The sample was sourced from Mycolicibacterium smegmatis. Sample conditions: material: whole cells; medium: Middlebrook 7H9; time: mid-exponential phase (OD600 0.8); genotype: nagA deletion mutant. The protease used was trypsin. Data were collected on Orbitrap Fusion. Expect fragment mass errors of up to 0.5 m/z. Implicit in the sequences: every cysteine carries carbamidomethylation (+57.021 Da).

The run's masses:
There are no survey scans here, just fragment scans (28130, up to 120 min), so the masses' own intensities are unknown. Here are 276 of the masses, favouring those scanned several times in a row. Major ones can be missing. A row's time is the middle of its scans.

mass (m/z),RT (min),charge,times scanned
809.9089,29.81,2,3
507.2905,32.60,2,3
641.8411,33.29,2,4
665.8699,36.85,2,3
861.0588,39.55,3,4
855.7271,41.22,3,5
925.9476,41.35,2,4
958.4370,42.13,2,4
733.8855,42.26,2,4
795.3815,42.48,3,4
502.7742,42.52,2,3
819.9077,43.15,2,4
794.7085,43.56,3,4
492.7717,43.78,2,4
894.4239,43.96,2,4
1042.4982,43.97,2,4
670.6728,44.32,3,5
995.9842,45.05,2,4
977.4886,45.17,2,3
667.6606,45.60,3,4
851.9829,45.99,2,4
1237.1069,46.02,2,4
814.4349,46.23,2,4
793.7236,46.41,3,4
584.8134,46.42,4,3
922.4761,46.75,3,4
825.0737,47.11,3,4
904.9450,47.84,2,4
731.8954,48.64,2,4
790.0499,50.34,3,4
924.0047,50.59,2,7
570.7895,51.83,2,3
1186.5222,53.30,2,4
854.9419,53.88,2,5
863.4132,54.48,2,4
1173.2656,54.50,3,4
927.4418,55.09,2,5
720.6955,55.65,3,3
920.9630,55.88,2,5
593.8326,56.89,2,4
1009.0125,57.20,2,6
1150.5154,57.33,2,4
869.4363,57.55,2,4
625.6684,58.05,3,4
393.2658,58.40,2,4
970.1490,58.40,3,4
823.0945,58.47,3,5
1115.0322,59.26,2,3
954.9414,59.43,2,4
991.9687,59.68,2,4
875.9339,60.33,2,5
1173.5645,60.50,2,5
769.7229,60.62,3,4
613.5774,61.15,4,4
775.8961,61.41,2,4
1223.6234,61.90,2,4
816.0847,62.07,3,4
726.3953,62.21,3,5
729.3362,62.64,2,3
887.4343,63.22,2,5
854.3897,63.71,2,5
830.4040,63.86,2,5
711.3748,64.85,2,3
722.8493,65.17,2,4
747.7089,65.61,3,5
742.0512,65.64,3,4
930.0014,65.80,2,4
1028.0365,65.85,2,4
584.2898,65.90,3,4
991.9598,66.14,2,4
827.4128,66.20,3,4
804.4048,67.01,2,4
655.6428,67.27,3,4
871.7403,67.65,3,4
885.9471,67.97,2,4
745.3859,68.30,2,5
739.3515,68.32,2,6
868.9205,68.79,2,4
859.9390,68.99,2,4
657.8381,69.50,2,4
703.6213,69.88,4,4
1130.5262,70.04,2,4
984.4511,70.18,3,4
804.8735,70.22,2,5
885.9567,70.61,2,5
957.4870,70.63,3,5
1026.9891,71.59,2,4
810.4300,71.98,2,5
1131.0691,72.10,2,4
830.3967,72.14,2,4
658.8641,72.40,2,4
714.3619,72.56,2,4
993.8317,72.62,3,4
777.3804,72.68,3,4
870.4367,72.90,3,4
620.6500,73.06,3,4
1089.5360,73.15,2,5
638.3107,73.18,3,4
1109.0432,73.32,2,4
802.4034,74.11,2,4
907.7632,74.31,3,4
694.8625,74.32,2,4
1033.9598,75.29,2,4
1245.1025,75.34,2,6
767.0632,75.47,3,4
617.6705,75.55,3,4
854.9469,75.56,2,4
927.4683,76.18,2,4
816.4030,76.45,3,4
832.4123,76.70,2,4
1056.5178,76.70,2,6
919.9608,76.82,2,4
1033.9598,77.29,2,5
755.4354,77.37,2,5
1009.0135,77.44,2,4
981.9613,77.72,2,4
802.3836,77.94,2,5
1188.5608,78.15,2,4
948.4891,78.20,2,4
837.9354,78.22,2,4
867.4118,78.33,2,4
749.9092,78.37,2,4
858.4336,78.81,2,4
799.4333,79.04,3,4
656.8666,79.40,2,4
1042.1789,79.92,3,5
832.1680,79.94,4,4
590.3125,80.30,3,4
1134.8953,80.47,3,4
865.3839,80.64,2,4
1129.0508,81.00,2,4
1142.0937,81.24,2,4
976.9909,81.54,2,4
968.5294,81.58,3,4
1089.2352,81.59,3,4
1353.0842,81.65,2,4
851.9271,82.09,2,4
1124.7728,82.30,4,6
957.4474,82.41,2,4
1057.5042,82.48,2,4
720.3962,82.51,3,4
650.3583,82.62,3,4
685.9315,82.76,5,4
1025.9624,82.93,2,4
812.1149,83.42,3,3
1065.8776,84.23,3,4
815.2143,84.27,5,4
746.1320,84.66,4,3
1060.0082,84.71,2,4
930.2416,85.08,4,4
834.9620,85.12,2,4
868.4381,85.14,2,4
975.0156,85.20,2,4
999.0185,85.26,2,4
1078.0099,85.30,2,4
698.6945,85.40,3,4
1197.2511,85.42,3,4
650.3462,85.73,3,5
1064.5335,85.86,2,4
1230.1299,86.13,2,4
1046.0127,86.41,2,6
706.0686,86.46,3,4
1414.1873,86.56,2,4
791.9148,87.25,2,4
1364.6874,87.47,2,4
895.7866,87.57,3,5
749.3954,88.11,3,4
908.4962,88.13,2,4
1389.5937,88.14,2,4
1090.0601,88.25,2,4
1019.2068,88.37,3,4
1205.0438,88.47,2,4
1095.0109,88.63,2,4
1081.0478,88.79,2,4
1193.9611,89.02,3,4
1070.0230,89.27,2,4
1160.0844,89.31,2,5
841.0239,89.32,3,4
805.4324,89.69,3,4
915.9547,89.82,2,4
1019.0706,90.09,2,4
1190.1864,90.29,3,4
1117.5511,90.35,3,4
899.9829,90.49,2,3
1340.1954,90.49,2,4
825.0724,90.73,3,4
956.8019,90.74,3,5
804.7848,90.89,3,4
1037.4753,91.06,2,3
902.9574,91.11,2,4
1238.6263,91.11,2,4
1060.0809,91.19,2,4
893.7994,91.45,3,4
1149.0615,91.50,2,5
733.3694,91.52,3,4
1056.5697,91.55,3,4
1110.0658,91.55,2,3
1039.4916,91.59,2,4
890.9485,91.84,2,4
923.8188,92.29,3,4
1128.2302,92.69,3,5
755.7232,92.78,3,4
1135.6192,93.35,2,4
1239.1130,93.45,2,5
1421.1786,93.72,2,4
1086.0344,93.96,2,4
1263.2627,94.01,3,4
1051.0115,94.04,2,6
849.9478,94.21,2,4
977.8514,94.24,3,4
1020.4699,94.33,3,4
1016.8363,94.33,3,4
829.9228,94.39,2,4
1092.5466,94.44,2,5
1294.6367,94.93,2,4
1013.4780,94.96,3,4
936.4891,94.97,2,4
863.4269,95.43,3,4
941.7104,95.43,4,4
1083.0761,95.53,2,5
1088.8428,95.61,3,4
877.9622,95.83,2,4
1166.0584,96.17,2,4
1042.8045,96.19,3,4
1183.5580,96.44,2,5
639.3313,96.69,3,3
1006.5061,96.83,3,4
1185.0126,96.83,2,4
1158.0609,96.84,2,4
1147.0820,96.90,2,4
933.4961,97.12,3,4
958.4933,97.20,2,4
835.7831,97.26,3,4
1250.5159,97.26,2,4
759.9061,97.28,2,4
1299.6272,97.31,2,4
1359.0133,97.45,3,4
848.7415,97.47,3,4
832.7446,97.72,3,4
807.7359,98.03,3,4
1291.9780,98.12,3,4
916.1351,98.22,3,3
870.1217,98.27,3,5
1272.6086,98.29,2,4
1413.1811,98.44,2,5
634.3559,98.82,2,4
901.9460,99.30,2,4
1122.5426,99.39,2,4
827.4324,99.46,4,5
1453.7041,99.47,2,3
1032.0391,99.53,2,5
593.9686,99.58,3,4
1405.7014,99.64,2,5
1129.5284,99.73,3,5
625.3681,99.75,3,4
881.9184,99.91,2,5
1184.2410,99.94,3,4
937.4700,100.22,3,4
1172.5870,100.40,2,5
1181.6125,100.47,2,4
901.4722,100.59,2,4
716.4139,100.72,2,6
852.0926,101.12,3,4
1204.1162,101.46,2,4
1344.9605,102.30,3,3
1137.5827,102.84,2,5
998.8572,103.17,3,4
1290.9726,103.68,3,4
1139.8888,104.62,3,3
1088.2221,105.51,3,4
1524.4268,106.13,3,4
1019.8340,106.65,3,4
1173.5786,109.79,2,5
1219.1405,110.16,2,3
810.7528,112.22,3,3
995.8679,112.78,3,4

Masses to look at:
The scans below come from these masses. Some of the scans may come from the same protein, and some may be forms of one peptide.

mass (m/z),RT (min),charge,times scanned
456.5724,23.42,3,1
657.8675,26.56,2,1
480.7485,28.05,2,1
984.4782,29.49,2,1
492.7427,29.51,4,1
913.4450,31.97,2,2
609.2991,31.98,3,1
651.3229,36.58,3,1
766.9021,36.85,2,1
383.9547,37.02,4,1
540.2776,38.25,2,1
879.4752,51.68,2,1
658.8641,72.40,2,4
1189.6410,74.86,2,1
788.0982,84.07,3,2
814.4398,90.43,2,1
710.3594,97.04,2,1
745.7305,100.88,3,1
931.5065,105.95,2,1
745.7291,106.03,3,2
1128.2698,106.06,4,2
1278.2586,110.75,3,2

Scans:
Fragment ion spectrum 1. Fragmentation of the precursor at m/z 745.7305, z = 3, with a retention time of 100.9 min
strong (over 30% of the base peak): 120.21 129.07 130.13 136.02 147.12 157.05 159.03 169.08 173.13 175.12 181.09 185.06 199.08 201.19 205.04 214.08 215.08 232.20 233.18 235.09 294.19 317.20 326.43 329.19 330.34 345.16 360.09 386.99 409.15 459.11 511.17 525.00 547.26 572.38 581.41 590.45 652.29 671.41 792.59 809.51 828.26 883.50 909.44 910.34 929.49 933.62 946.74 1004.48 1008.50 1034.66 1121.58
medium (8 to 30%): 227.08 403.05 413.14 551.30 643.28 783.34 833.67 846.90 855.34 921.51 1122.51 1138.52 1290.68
Sequence: SSGLPTLPDFVLVGAEATAPHR
Certainty: 0.99
Peak assignments:
mz,ion
909.44,y9
214.08,b3-H2O
120.21,imm F
232.20,b3
175.12,y1
1008.50,y10
409.15,y3
910.34,y9 iso1
652.29,y6
147.12,a2
157.05,y1-H2O or b2-H2O
294.19,y2-H2O
581.41,y5
1121.58,y11
345.16,b4
792.59,b16²⁺
828.26,b17²⁺
1122.51,y11 iso1
783.34,b16-H2O²⁺
846.90,y16²⁺

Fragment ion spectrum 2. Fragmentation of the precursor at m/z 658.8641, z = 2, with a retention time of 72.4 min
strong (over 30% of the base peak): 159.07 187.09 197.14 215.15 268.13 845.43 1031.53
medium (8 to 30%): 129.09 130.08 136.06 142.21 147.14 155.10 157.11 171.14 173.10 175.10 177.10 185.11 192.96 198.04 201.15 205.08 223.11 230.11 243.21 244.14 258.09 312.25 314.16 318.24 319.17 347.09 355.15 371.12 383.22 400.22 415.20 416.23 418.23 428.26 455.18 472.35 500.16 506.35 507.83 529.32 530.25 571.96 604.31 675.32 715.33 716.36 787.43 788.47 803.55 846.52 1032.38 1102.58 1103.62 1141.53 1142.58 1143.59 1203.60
Sequence: ITAWGLAGEASLK
Certainty: 0.99
Peak assignments:
mz,ion
845.43,y9
197.14,b2-H2O
159.07,imm W
187.09,a2
268.13,b3-H2O
215.15,b2
1031.53,y10
604.31,y6
418.23,y4
1102.58,y11
529.32,b5 or y5-H2O
675.32,y7
1142.58,a12
347.09,y3
788.47,y8
147.14,y1
130.08,y1-NH3
258.09,a3
129.09,y1-H2O
846.52,y9 iso1
1032.38,y10 iso1
1103.62,y11 iso1
400.22,y4-H2O
1203.60,y12
472.35,b4

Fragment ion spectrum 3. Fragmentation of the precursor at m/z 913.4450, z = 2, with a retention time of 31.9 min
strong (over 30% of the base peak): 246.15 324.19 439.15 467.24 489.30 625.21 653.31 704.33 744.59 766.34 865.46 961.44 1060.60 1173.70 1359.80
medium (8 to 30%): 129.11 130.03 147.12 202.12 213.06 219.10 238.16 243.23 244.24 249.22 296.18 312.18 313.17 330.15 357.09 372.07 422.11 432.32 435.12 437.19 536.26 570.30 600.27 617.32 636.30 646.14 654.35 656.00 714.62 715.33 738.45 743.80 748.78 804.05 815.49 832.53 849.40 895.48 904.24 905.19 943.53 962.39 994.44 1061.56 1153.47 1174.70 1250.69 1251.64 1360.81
Sequence: SNQHWIVEQSQGGEVK
Certainty: 0.99
Peak assignments:
mz,ion
467.24,b4
1060.60,y10
653.31,b5
1173.70,y11
961.44,y9
1359.80,y12
766.34,b6
489.30,y5
246.15,y2
865.46,b7
704.33,y7
654.35,b5 iso1
832.53,y8
636.30,b5-NH3
147.12,y1
617.32,y6
129.11,y1-H2O
738.45,a6
330.15,b3
432.32,y4
202.12,b2
1061.56,y10 iso1
313.17,b3-NH3
600.27,y6-NH3
1360.81,y12 iso1
312.18,b3-H2O
962.39,y9 iso1
994.44,b8
1174.70,y11 iso1

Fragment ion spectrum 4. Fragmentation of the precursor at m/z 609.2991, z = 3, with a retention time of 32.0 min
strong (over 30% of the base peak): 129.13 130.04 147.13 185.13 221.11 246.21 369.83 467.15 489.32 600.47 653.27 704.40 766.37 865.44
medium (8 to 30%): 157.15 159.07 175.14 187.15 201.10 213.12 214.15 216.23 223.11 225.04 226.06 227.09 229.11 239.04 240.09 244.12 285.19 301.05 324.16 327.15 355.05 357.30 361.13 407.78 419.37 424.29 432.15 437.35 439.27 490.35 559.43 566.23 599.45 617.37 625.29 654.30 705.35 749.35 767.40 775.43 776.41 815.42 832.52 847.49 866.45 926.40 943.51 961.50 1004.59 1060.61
The same neutral mass as scan 3, in a different charge state and at about the same time. Shared peaks include that scan's y2, y4, y5, y6, y7, y8, y9 and y10.
Sequence: SNQHWIVEQSQGGEVK
Certainty: 0.99
Peak assignments:
mz,ion
489.32,y5
766.37,b6
653.27,b5
704.40,y7
467.15,b4
129.13,y1-H2O
865.44,b7
147.13,y1
246.21,y2
815.42,y8-NH3
654.30,b5 iso1
961.50,y9
705.35,y7 iso1
159.07,imm W
767.40,b6 iso1
866.45,b7 iso1
617.37,y6
1060.61,y10
625.29,a5
832.52,y8
327.15,b5²⁺
432.15,y4
490.35,y5 iso1
749.35,b6-NH3 or y13²⁺
943.51,y9-H2O
439.27,a4

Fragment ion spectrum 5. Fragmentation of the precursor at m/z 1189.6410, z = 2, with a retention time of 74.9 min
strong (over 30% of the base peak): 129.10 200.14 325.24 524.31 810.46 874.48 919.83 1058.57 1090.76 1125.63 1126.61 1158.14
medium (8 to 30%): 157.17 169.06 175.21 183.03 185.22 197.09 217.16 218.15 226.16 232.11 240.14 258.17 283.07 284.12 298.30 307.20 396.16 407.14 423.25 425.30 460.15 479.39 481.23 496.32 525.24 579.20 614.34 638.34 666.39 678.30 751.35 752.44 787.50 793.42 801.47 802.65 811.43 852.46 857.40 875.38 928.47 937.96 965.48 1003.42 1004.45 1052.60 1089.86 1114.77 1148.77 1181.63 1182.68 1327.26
Sequence: AQKPVPNALTLELEPVVAGEM[Oxidation]R
Certainty: 0.90
Peak assignments:
mz,ion
200.14,b2
524.31,b5
874.48,y8
175.21,y1
875.38,y8 iso1
183.03,b2-NH3
801.47,b15²⁺
579.20,y5
525.24,b5 iso1
496.32,a5
425.30,b4
1003.42,y9
678.30,y6
157.17,y1-H2O

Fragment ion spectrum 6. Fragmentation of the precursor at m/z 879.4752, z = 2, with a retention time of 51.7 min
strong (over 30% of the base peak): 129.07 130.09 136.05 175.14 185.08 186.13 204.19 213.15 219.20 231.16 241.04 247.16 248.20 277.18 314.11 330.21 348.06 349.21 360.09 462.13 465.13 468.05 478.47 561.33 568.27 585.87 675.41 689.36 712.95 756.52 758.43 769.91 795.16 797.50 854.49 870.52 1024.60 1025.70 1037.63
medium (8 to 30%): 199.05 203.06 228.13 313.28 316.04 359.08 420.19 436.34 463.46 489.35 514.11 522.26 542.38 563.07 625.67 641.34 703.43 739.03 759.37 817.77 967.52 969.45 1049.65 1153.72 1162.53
Sequence: FVTEEQGLGHVVLTTK
Certainty: 0.99
Peak assignments:
mz,ion
219.20,a2
247.16,b2
349.21,y3
854.49,y8
756.52,y14²⁺
1024.60,y10
1025.70,y10 iso1
870.52,p-H2O²⁺
129.07,y1-H2O
797.50,y7
330.21,b3-H2O
561.33,y5
248.20,y2
348.06,b3
641.34,y12²⁺
967.52,y9

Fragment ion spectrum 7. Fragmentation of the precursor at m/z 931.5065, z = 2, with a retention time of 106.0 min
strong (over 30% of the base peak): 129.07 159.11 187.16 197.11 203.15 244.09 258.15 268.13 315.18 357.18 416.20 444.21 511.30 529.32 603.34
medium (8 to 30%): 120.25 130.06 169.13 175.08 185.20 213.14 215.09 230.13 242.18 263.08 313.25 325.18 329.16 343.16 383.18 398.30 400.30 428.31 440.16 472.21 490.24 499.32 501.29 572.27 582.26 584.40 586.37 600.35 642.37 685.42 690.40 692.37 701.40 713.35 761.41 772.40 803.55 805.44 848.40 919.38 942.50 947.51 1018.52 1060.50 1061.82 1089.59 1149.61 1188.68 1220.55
Compared with scan 2, this peptide measures about 545.28 Da heavier. Shared peaks include scan 2's b2 and b4. Moved by the same mass: scan 2's y1 to 692.37 (y6 here), y6 to 1149.61 (y11 here), y7 to 1220.55 (y12 here).
Sequence: ITAWGLAGEASLKDFVLA
Certainty: 0.90
Peak assignments:
mz,ion
159.11,imm W
268.13,b3-H2O
197.11,b2-H2O
187.16,a2
203.15,y2
529.32,b5
258.15,a3
444.21,a4
511.30,b5-H2O
185.20,y2-H2O
685.42,a7
1149.61,y11
215.09,b2
501.29,a5
472.21,b4
642.37,b6
1220.55,y12
120.25,imm F
692.37,y6
713.35,b7
805.44,y7

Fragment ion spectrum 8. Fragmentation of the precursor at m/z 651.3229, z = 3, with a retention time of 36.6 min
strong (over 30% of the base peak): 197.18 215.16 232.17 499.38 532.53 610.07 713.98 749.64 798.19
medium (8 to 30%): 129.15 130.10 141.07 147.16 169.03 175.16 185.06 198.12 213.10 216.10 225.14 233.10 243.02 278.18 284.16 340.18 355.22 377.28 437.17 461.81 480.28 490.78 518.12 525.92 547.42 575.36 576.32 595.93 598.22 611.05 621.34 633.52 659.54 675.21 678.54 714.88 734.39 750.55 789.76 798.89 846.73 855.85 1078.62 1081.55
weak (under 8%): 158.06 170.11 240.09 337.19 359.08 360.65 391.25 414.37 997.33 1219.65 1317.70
Sequence: EIDPAANEDVRVEHVMK
Certainty: 0.99
Peak assignments:
mz,ion
215.16,a2
798.19,y14²⁺
749.64,y13²⁺
532.53,y14³⁺
713.98,y12²⁺
499.38,y8²⁺
225.14,b2-H2O
129.15,y1-H2O
278.18,y2
678.54,y11²⁺
855.85,y15²⁺
147.16,y1
621.34,y10²⁺
340.18,b3-H2O
377.28,y3
243.02,b2
437.17,b4-H2O
359.08,y3-H2O
997.33,y8

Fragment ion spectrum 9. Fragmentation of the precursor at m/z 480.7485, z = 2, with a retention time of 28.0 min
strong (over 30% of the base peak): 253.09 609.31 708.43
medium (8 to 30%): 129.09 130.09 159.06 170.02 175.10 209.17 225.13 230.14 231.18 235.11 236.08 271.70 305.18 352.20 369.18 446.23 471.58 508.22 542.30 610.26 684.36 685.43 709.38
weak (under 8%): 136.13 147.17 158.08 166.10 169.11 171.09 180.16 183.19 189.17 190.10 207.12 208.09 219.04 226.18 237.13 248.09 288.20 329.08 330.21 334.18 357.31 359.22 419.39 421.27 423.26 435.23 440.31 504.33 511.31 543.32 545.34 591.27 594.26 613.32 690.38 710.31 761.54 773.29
Sequence: DHVTSVFR
Certainty: 0.99
Peak assignments:
mz,ion
253.09,b2
609.31,y5
708.43,y6
225.13,a2
175.10,y1
709.38,y6 iso1
236.08,b2-NH3
235.11,b2-H2O
352.20,b3
610.26,y5 iso1
305.18,y2-NH3 or y5²⁺
508.22,y4
471.58,p-H2O²⁺
158.08,y1-NH3
334.18,b3-H2O
423.26,y7²⁺
421.27,y3
690.38,y6-H2O
591.27,y5-H2O
435.23,b4-H2O

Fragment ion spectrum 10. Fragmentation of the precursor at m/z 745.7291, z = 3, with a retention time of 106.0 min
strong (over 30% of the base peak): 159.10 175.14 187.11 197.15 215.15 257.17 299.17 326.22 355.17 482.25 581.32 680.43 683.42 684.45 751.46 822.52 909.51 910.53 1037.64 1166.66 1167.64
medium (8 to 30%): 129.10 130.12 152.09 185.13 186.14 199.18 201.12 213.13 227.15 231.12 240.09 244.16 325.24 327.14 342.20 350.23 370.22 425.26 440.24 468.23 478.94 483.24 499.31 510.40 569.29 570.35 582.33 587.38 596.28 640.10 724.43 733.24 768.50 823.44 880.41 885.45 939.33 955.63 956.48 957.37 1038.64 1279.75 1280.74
Sequence: LTEQDIANAIEQSAAVVGHLR
Certainty: 0.99
Peak assignments:
mz,ion
909.51,y9
1166.66,y11
482.25,y4
581.32,y5
751.46,y7
1037.64,y10
822.52,y8
680.43,y6
187.11,a2
197.15,b2-H2O
175.14,y1
1167.64,y11 iso1
215.15,b2
326.22,b3-H2O
910.53,y9 iso1
768.50,y15²⁺
1279.75,y12
956.48,b9
1038.64,y10 iso1
587.38,b5
510.40,y10-H2O²⁺
213.13,y3²⁺
582.33,y5 iso1
483.24,y4 iso1
823.44,y8 iso1
957.37,b9 iso1
885.45,b8
425.26,y3
733.24,y14²⁺
570.35,b5-NH3
1280.74,y12 iso1
569.29,b5-H2O
478.94,b9²⁺

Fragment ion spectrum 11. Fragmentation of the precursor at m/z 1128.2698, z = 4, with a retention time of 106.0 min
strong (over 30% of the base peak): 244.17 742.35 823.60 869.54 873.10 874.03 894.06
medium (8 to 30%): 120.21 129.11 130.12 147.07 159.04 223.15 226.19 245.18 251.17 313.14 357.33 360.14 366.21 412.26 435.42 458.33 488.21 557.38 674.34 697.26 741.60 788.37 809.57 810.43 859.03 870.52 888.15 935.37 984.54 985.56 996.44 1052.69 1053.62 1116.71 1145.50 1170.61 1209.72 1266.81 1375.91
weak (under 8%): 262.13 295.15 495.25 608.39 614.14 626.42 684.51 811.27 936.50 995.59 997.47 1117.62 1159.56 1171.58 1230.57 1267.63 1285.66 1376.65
Sequence: HLDSEDLWYAHDYVPFDQGENFAFLGGTDWDPSQVTLPK
Certainty: 0.99
Peak assignments:
mz,ion
873.10,b14²⁺
244.17,y2
823.60,b13²⁺
894.06,b22³⁺
869.54,y8
251.17,b2
870.52,y8 iso1
458.33,y4
159.04,imm W
984.54,y9
226.19,y2-H2O
557.38,y5
810.43,b7
1052.69,b17²⁺
1266.81,b21²⁺
129.11,y1-H2O
357.33,y3
223.15,a2
996.44,b8
985.56,y9 iso1
1170.61,y10
435.42,y8²⁺
1116.71,b18²⁺
120.21,imm F
147.07,y1
366.21,b3
1375.91,b23²⁺
697.26,b6
1209.72,b20²⁺
684.51,b11²⁺
1159.56,b9
1285.66,y11
1230.57,b10
997.47,b8 iso1
1171.58,y10 iso1
811.27,b7 iso1

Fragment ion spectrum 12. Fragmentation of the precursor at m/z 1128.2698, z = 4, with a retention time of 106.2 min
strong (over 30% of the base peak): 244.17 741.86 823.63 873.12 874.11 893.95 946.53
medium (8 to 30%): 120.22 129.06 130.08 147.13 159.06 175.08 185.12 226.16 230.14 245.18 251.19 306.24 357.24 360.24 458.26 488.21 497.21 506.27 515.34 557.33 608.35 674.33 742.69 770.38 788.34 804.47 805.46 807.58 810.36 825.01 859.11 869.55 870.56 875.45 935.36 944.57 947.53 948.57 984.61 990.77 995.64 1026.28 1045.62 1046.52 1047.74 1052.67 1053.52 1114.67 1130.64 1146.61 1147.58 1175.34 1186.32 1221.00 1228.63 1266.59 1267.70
The same precursor as scan 11 and at about the same time. Shared peaks include that scan's b22³⁺, y1, y2, y3, y4, y5, y8 and y9.
Sequence: HLDSEDLWYAHDYVPFDQGENFAFLGGTDWDPSQVTLPK
Certainty: 0.90
Peak assignments:
mz,ion
873.12,b14²⁺
244.17,y2
893.95,b22³⁺
741.86,b12²⁺
823.63,b13²⁺
869.55,y8
251.19,b2
120.22,imm F
226.16,y2-H2O
159.06,imm W
807.58,y15²⁺
810.36,b7
458.26,y4
129.06,y1-H2O
1052.67,b17²⁺
557.33,y5
984.61,y9
1266.59,b21²⁺
147.13,y1
357.24,y3

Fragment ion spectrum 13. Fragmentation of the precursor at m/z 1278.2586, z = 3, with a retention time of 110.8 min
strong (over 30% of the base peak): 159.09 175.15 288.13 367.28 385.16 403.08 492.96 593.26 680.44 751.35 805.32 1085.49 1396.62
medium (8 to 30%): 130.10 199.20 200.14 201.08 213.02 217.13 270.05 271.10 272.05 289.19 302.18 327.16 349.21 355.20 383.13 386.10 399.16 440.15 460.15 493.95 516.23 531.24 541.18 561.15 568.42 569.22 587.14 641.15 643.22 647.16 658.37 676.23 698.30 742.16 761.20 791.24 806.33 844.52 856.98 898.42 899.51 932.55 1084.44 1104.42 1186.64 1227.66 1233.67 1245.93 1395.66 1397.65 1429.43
Sequence: DTWSDAEATPPTAPEPDGLEQAASPLTWFANYDIR
Certainty: 0.90
Peak assignments:
mz,ion
288.13,y2
159.09,imm W
385.16,b3-H2O or y3-H2O
403.08,y3 or b3
805.32,b7
175.15,y1
751.35,y6
593.26,y9²⁺
680.44,y5
898.42,y7
676.23,b6
271.10,y2-NH3
698.30,y11²⁺
806.33,b7 iso1
1084.44,y8
1245.93,y22²⁺
587.14,b5-H2O
217.13,b2
1395.66,y11
899.51,y7 iso1

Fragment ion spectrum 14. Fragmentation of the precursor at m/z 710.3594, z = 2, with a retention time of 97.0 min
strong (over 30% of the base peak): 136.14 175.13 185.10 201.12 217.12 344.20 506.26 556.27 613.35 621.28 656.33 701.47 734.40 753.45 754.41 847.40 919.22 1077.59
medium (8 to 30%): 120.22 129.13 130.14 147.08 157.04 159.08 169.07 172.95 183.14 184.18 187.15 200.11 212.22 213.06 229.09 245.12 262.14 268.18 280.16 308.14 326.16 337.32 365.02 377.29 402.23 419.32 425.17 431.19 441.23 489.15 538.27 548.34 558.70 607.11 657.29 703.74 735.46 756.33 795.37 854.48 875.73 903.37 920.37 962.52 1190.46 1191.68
Sequence: QTLDDLLDSPFR
Certainty: 0.99
Peak assignments:
mz,ion
506.26,y4
621.28,y5
734.40,y6
701.47,p-H2O²⁺
1077.59,y9
175.13,y1
847.40,y7
556.27,b5-NH3
1190.46,y10
962.52,y8
120.22,imm F
419.32,y3
326.16,b3-NH3
157.04,y1-H2O
735.46,y6 iso1
402.23,y3-NH3
441.23,b4-NH3

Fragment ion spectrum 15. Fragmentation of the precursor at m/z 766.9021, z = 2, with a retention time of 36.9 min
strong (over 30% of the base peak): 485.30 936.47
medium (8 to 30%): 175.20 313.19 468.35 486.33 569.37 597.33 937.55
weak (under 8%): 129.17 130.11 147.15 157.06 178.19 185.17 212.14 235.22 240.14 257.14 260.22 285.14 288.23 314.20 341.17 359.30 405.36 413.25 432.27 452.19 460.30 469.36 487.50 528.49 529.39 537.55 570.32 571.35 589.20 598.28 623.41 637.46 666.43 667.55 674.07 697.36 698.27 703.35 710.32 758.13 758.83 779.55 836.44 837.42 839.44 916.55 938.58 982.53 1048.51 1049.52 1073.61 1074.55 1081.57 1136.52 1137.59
Sequence: WTAEEHLHAVALR
Certainty: 0.90
Could also be: LAQFHPAAPDPGGVR [0.05]
Peak assignments for the leading candidate:
mz,ion
175.20,y1
666.43,y6
839.44,a7
460.30,a4
157.06,y1-H2O
779.55,y7
667.55,y6 iso1
916.55,y8
260.22,a2
589.20,a5

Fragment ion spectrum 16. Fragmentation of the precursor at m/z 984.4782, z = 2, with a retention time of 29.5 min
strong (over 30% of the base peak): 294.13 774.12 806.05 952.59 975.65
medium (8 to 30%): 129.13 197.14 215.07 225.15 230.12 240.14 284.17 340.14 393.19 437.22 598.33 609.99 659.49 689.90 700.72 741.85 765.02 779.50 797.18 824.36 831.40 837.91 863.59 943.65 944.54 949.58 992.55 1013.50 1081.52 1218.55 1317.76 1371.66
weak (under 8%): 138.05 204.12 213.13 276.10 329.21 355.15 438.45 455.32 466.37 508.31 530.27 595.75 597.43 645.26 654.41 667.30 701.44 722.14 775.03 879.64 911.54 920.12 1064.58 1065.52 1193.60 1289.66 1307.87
Against scan 8, this peptide measures about 15.99 Da heavier. Shifted by that mass, divided by the ion's charge: that scan's y2 to 294.13, y3 to 393.19, y8 to 1013.50, y12²⁺ to 722.14, y14²⁺ to 806.05.
Sequence: EIDPAANEDVRVEHVM[Oxidation]K
Certainty: 0.99
Peak assignments:
mz,ion
806.05,y14²⁺
294.13,y2
975.65,p-H2O²⁺
393.19,y3
863.59,y15²⁺
215.07,a2
837.91,b15²⁺
659.49,y5
1013.50,y8
340.14,b3-H2O
225.15,b2-H2O
129.13,y1-H2O
437.22,b4-H2O
1371.66,y11
722.14,y12²⁺
508.31,b5-H2O
920.12,y16²⁺
276.10,y2-H2O
455.32,b4
530.27,y4
1193.60,b11-NH3
597.43,b6

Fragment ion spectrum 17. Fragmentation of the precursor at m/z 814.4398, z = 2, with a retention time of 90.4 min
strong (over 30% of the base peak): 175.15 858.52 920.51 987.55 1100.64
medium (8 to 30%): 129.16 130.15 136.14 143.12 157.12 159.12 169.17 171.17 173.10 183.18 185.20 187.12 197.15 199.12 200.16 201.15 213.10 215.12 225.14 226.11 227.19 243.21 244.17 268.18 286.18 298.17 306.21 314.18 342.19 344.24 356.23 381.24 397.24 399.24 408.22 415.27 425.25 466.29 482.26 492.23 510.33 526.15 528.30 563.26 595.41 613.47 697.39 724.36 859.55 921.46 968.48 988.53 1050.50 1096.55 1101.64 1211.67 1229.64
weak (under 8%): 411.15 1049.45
Sequence: ALTLELEPVVAGEMR
Certainty: 0.99
Peak assignments:
mz,ion
858.52,y8
175.15,y1
1100.64,y10
987.55,y9
185.20,b2
859.55,y8 iso1
1229.64,y11
286.18,b3
268.18,b3-H2O
157.12,y1-H2O or a2
381.24,b4-H2O or y7²⁺
399.24,b4
306.21,y2
510.33,b5-H2O
1101.64,y10 iso1
1211.67,y11-H2O
492.23,y4
563.26,y5
528.30,b5
988.53,y9 iso1
613.47,a6

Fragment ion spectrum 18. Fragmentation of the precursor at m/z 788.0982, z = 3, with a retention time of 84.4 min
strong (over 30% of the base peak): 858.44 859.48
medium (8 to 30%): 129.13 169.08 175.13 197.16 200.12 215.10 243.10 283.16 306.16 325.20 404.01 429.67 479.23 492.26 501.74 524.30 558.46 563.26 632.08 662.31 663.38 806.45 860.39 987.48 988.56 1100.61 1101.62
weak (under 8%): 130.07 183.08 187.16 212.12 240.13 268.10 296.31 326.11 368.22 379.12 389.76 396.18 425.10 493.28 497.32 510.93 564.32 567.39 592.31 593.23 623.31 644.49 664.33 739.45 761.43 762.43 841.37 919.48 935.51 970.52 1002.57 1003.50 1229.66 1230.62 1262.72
Against scan 5, this peptide measures about 15.99 Da lighter. Shared peaks include scan 5's b2, b5 and y1. Moved by the same mass: scan 5's y5 to 563.26, y6 to 662.31, y8 to 858.44, y9 to 987.48.
Sequence: AQKPVPNALTLELEPVVAGEMR
Certainty: 0.99
Peak assignments:
mz,ion
858.44,y8
859.48,y8 iso1
662.31,y6
987.48,y9
524.30,b5
563.26,y5
1100.61,y10
492.26,y4
988.56,y9 iso1
1101.62,y10 iso1
306.16,y2
806.45,b8
663.38,y6 iso1
429.67,y8²⁺
175.13,y1
558.46,b11-H2O²⁺
404.01,b8²⁺
632.08,b12²⁺
200.12,b2
510.93,b10²⁺
1229.66,y11
368.22,b7²⁺
1262.72,b12
183.08,b2-NH3
1002.57,b10-H2O
919.48,b9
564.32,y5 iso1
761.43,y7
493.28,y4 iso1
567.39,b11²⁺
970.52,y9-NH3
841.37,y8-NH3

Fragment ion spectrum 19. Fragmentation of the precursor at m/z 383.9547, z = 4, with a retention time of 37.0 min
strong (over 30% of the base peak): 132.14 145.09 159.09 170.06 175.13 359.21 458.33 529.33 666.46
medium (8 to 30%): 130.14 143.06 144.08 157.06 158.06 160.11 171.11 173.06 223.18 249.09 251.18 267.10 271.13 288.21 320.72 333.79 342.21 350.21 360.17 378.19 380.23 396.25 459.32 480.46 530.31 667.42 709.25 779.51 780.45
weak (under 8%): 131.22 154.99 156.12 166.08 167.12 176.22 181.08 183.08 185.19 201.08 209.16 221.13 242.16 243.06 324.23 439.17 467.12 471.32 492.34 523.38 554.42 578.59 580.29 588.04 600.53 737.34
The same neutral mass as scan 15, in a different charge state and at about the same time. The peaks in common include scan 15's y1, y6 and y7.
Sequence: WTAEEHLHAVALR
Certainty: 0.99
Peak assignments:
mz,ion
159.09,imm W
359.21,y3 or b3
666.46,y6
175.13,y1
529.33,y5
458.33,y4
333.79,y6²⁺
779.51,y7
667.42,y6 iso1
459.32,y4 iso1
271.13,y2-NH3 or b2-NH3
288.21,y2
158.06,y1-NH3
530.31,y5 iso1
342.21,y3-NH3 or b3-NH3
780.45,y7 iso1
523.38,y9²⁺

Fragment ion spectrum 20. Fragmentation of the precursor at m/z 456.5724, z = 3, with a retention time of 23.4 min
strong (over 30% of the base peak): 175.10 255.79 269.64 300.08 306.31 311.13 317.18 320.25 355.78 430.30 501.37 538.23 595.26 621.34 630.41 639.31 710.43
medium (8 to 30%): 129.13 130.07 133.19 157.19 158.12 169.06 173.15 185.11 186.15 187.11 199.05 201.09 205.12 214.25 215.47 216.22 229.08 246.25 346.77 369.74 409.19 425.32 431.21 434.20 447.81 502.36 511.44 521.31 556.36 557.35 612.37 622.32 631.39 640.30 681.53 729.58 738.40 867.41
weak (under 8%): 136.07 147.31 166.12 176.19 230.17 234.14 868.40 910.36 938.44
Sequence: HRDETVEAIAAR
Certainty: 0.99
Peak assignments:
mz,ion
317.18,y3
630.41,y6
501.37,y5
320.25,b5²⁺
175.10,y1
269.64,b4²⁺
639.31,b5
621.34,b5-H2O
430.30,y4
538.23,b4
612.37,y6-H2O
631.39,y6 iso1
738.40,b6
867.41,b7
502.36,y5 iso1
640.30,b5 iso1
246.25,y2
431.21,y4 iso1
369.74,b6²⁺
409.19,b3
434.20,b7²⁺
425.32,b7-H2O²⁺
205.12,b3²⁺
729.58,y7
938.44,b8
868.40,b7 iso1

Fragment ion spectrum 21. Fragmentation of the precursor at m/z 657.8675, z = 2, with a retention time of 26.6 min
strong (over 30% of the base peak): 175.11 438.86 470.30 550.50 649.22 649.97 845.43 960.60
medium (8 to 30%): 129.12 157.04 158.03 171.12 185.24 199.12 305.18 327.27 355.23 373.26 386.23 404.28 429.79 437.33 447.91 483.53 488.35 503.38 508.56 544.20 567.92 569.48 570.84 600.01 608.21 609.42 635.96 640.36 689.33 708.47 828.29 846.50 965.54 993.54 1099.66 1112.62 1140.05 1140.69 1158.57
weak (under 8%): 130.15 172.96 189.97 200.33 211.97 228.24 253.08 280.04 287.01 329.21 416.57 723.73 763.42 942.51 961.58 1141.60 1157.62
Relative to scan 9, this peptide measures about 354.24 Da heavier. Recurring here: scan 9's y1, y4, y5 and y6.
Sequence: VVRDHVTSVFR
Certainty: 0.99
Peak assignments:
mz,ion
649.22,p-H2O²⁺
175.11,y1
845.43,y7
470.30,b4
960.60,y8
447.91,b8²⁺
305.18,y2-NH3 or y5²⁺
609.42,y5
846.50,y7 iso1
404.28,y3-NH3 or b7²⁺
355.23,b3
171.12,a2
508.56,y4
689.33,b6-NH3
158.03,y1-NH3
157.04,y1-H2O
1140.69,b10
1099.66,y9-NH3
993.54,b9
708.47,y6
199.12,b2
570.84,b10²⁺
327.27,a3
1141.60,b10 iso1
961.58,y8 iso1
942.51,y8-H2O

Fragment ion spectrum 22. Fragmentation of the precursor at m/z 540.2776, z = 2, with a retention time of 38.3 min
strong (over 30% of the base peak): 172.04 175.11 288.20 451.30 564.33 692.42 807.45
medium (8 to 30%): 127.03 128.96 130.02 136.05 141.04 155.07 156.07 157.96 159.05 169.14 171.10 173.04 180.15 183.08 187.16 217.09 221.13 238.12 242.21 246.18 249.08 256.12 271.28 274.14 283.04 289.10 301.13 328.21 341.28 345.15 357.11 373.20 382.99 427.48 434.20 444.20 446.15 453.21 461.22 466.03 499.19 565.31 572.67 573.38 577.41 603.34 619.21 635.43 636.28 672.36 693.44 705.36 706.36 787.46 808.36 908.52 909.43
Sequence: GNTDGALYLR
Certainty: 0.99
Peak assignments:
mz,ion
692.42,y6
175.11,y1
451.30,y3
564.33,y4
807.45,y7
288.20,y2
172.04,b2
155.07,b2-NH3
256.12,b3-NH3
635.43,y5
908.52,y8
808.36,y7 iso1
693.44,y6 iso1
434.20,y3-NH3
909.43,y8 iso1
136.05,imm Y
565.31,y4 iso1
499.19,b6-NH3
636.28,y5 iso1

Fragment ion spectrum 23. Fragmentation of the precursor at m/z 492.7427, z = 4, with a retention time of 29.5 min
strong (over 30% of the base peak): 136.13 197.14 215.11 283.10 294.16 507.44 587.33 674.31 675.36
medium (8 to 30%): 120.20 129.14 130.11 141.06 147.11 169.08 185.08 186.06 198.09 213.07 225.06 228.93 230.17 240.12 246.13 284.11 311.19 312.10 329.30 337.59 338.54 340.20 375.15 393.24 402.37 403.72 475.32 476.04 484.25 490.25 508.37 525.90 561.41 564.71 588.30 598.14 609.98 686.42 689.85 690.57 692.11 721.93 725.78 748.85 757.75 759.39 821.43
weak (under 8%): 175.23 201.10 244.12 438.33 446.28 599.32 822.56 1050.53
The same neutral mass as scan 16, at another charge and at about the same time. Recurring here: scan 16's y2, y3 and y12²⁺.
Sequence: EIDPAANEDVRVEHVM[Oxidation]K
Certainty: 0.99
Peak assignments:
mz,ion
197.14,y3²⁺
215.11,a2
294.16,y2
507.44,y8²⁺
757.75,y13²⁺
129.14,y1-H2O
721.93,y12²⁺
375.15,y3-H2O
686.42,y11²⁺
564.71,y9²⁺
225.06,b2-H2O
147.11,y1
340.20,b3-H2O
393.24,y3

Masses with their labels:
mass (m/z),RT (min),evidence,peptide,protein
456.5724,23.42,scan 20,HRDETVEAIAAR,desA2
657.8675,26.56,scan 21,VVRDHVTSVFR,SnoaL-like domain-containing protein (A0QQA3)
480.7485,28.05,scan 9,DHVTSVFR,SnoaL-like domain-containing protein (A0QQA3)
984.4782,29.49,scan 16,EIDPAANEDVRVEHVM[Oxidation]K,desA2
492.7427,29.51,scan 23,EIDPAANEDVRVEHVM[Oxidation]K,desA2
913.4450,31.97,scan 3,SNQHWIVEQSQGGEVK,Acyl-CoA thioesterase (A0QQ02)
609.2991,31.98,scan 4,SNQHWIVEQSQGGEVK,Acyl-CoA thioesterase (A0QQ02)
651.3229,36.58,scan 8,EIDPAANEDVRVEHVMK,desA2
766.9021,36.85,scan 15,WTAEEHLHAVALR,desA2
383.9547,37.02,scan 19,WTAEEHLHAVALR,desA2
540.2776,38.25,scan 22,GNTDGALYLR,"Biphenyl-2,3-diol 1,2-dioxygenase (A0R522)"
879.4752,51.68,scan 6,FVTEEQGLGHVVLTTK,"Biphenyl-2,3-diol 1,2-dioxygenase (A0R522)"
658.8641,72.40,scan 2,ITAWGLAGEASLK,desA2
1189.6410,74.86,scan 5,AQKPVPNALTLELEPVVAGEM[Oxidation]R,desA2
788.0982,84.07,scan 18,AQKPVPNALTLELEPVVAGEMR,desA2
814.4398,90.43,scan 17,ALTLELEPVVAGEMR,desA2
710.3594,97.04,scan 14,QTLDDLLDSPFR,DUF4007 domain-containing protein (A0QRU6)
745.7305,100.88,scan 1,SSGLPTLPDFVLVGAEATAPHR,DUF4007 domain-containing protein (A0QRU6)
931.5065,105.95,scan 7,ITAWGLAGEASLKDFVLA,desA2
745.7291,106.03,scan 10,LTEQDIANAIEQSAAVVGHLR,DUF4007 domain-containing protein (A0QRU6)
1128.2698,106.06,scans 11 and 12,HLDSEDLWYAHDYVPFDQGENFAFLGGTDWDPSQVTLPK,desA2
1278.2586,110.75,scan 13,DTWSDAEATPPTAPEPDGLEQAASPLTWFANYDIR,Acyl-CoA thioesterase (A0QQ02)

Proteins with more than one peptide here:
- Scans 1, 10 and 14: 3 peptides of DUF4007 domain-containing protein (MSMEG_1243, A0QRU6). These scans cover residues 182-193, 260-280 and 312-333 of its 357 residues.
- Scans 2, 5, 7, 8, 11, 12, 15, 16, 17, 18, 19, 20 and 23: 8 peptides of Acyl-acyl-carrier protein desaturase DesA2 (desA2, I7GF12). These scans cover residues 2-23, 25-63, 103-115, 123-139, 207-218 and 258-275 of its 275 residues.
- Scans 3, 4 and 13: 2 peptides of Acyl-CoA thioesterase (MSMEG_0580, A0QQ02). These scans cover residues 83-98 and 110-144 of its 264 residues.
- Scans 6 and 22: 2 peptides of Biphenyl-2,3-diol 1,2-dioxygenase (MSMEG_6036, A0R522). These scans cover residues 34-43 and 136-151 of its 299 residues.
- Scans 9 and 21: 2 peptides of SnoaL-like domain-containing protein (MSMEG_0683, A0QQA3). These scans cover residues 92-102 of its 122 residues.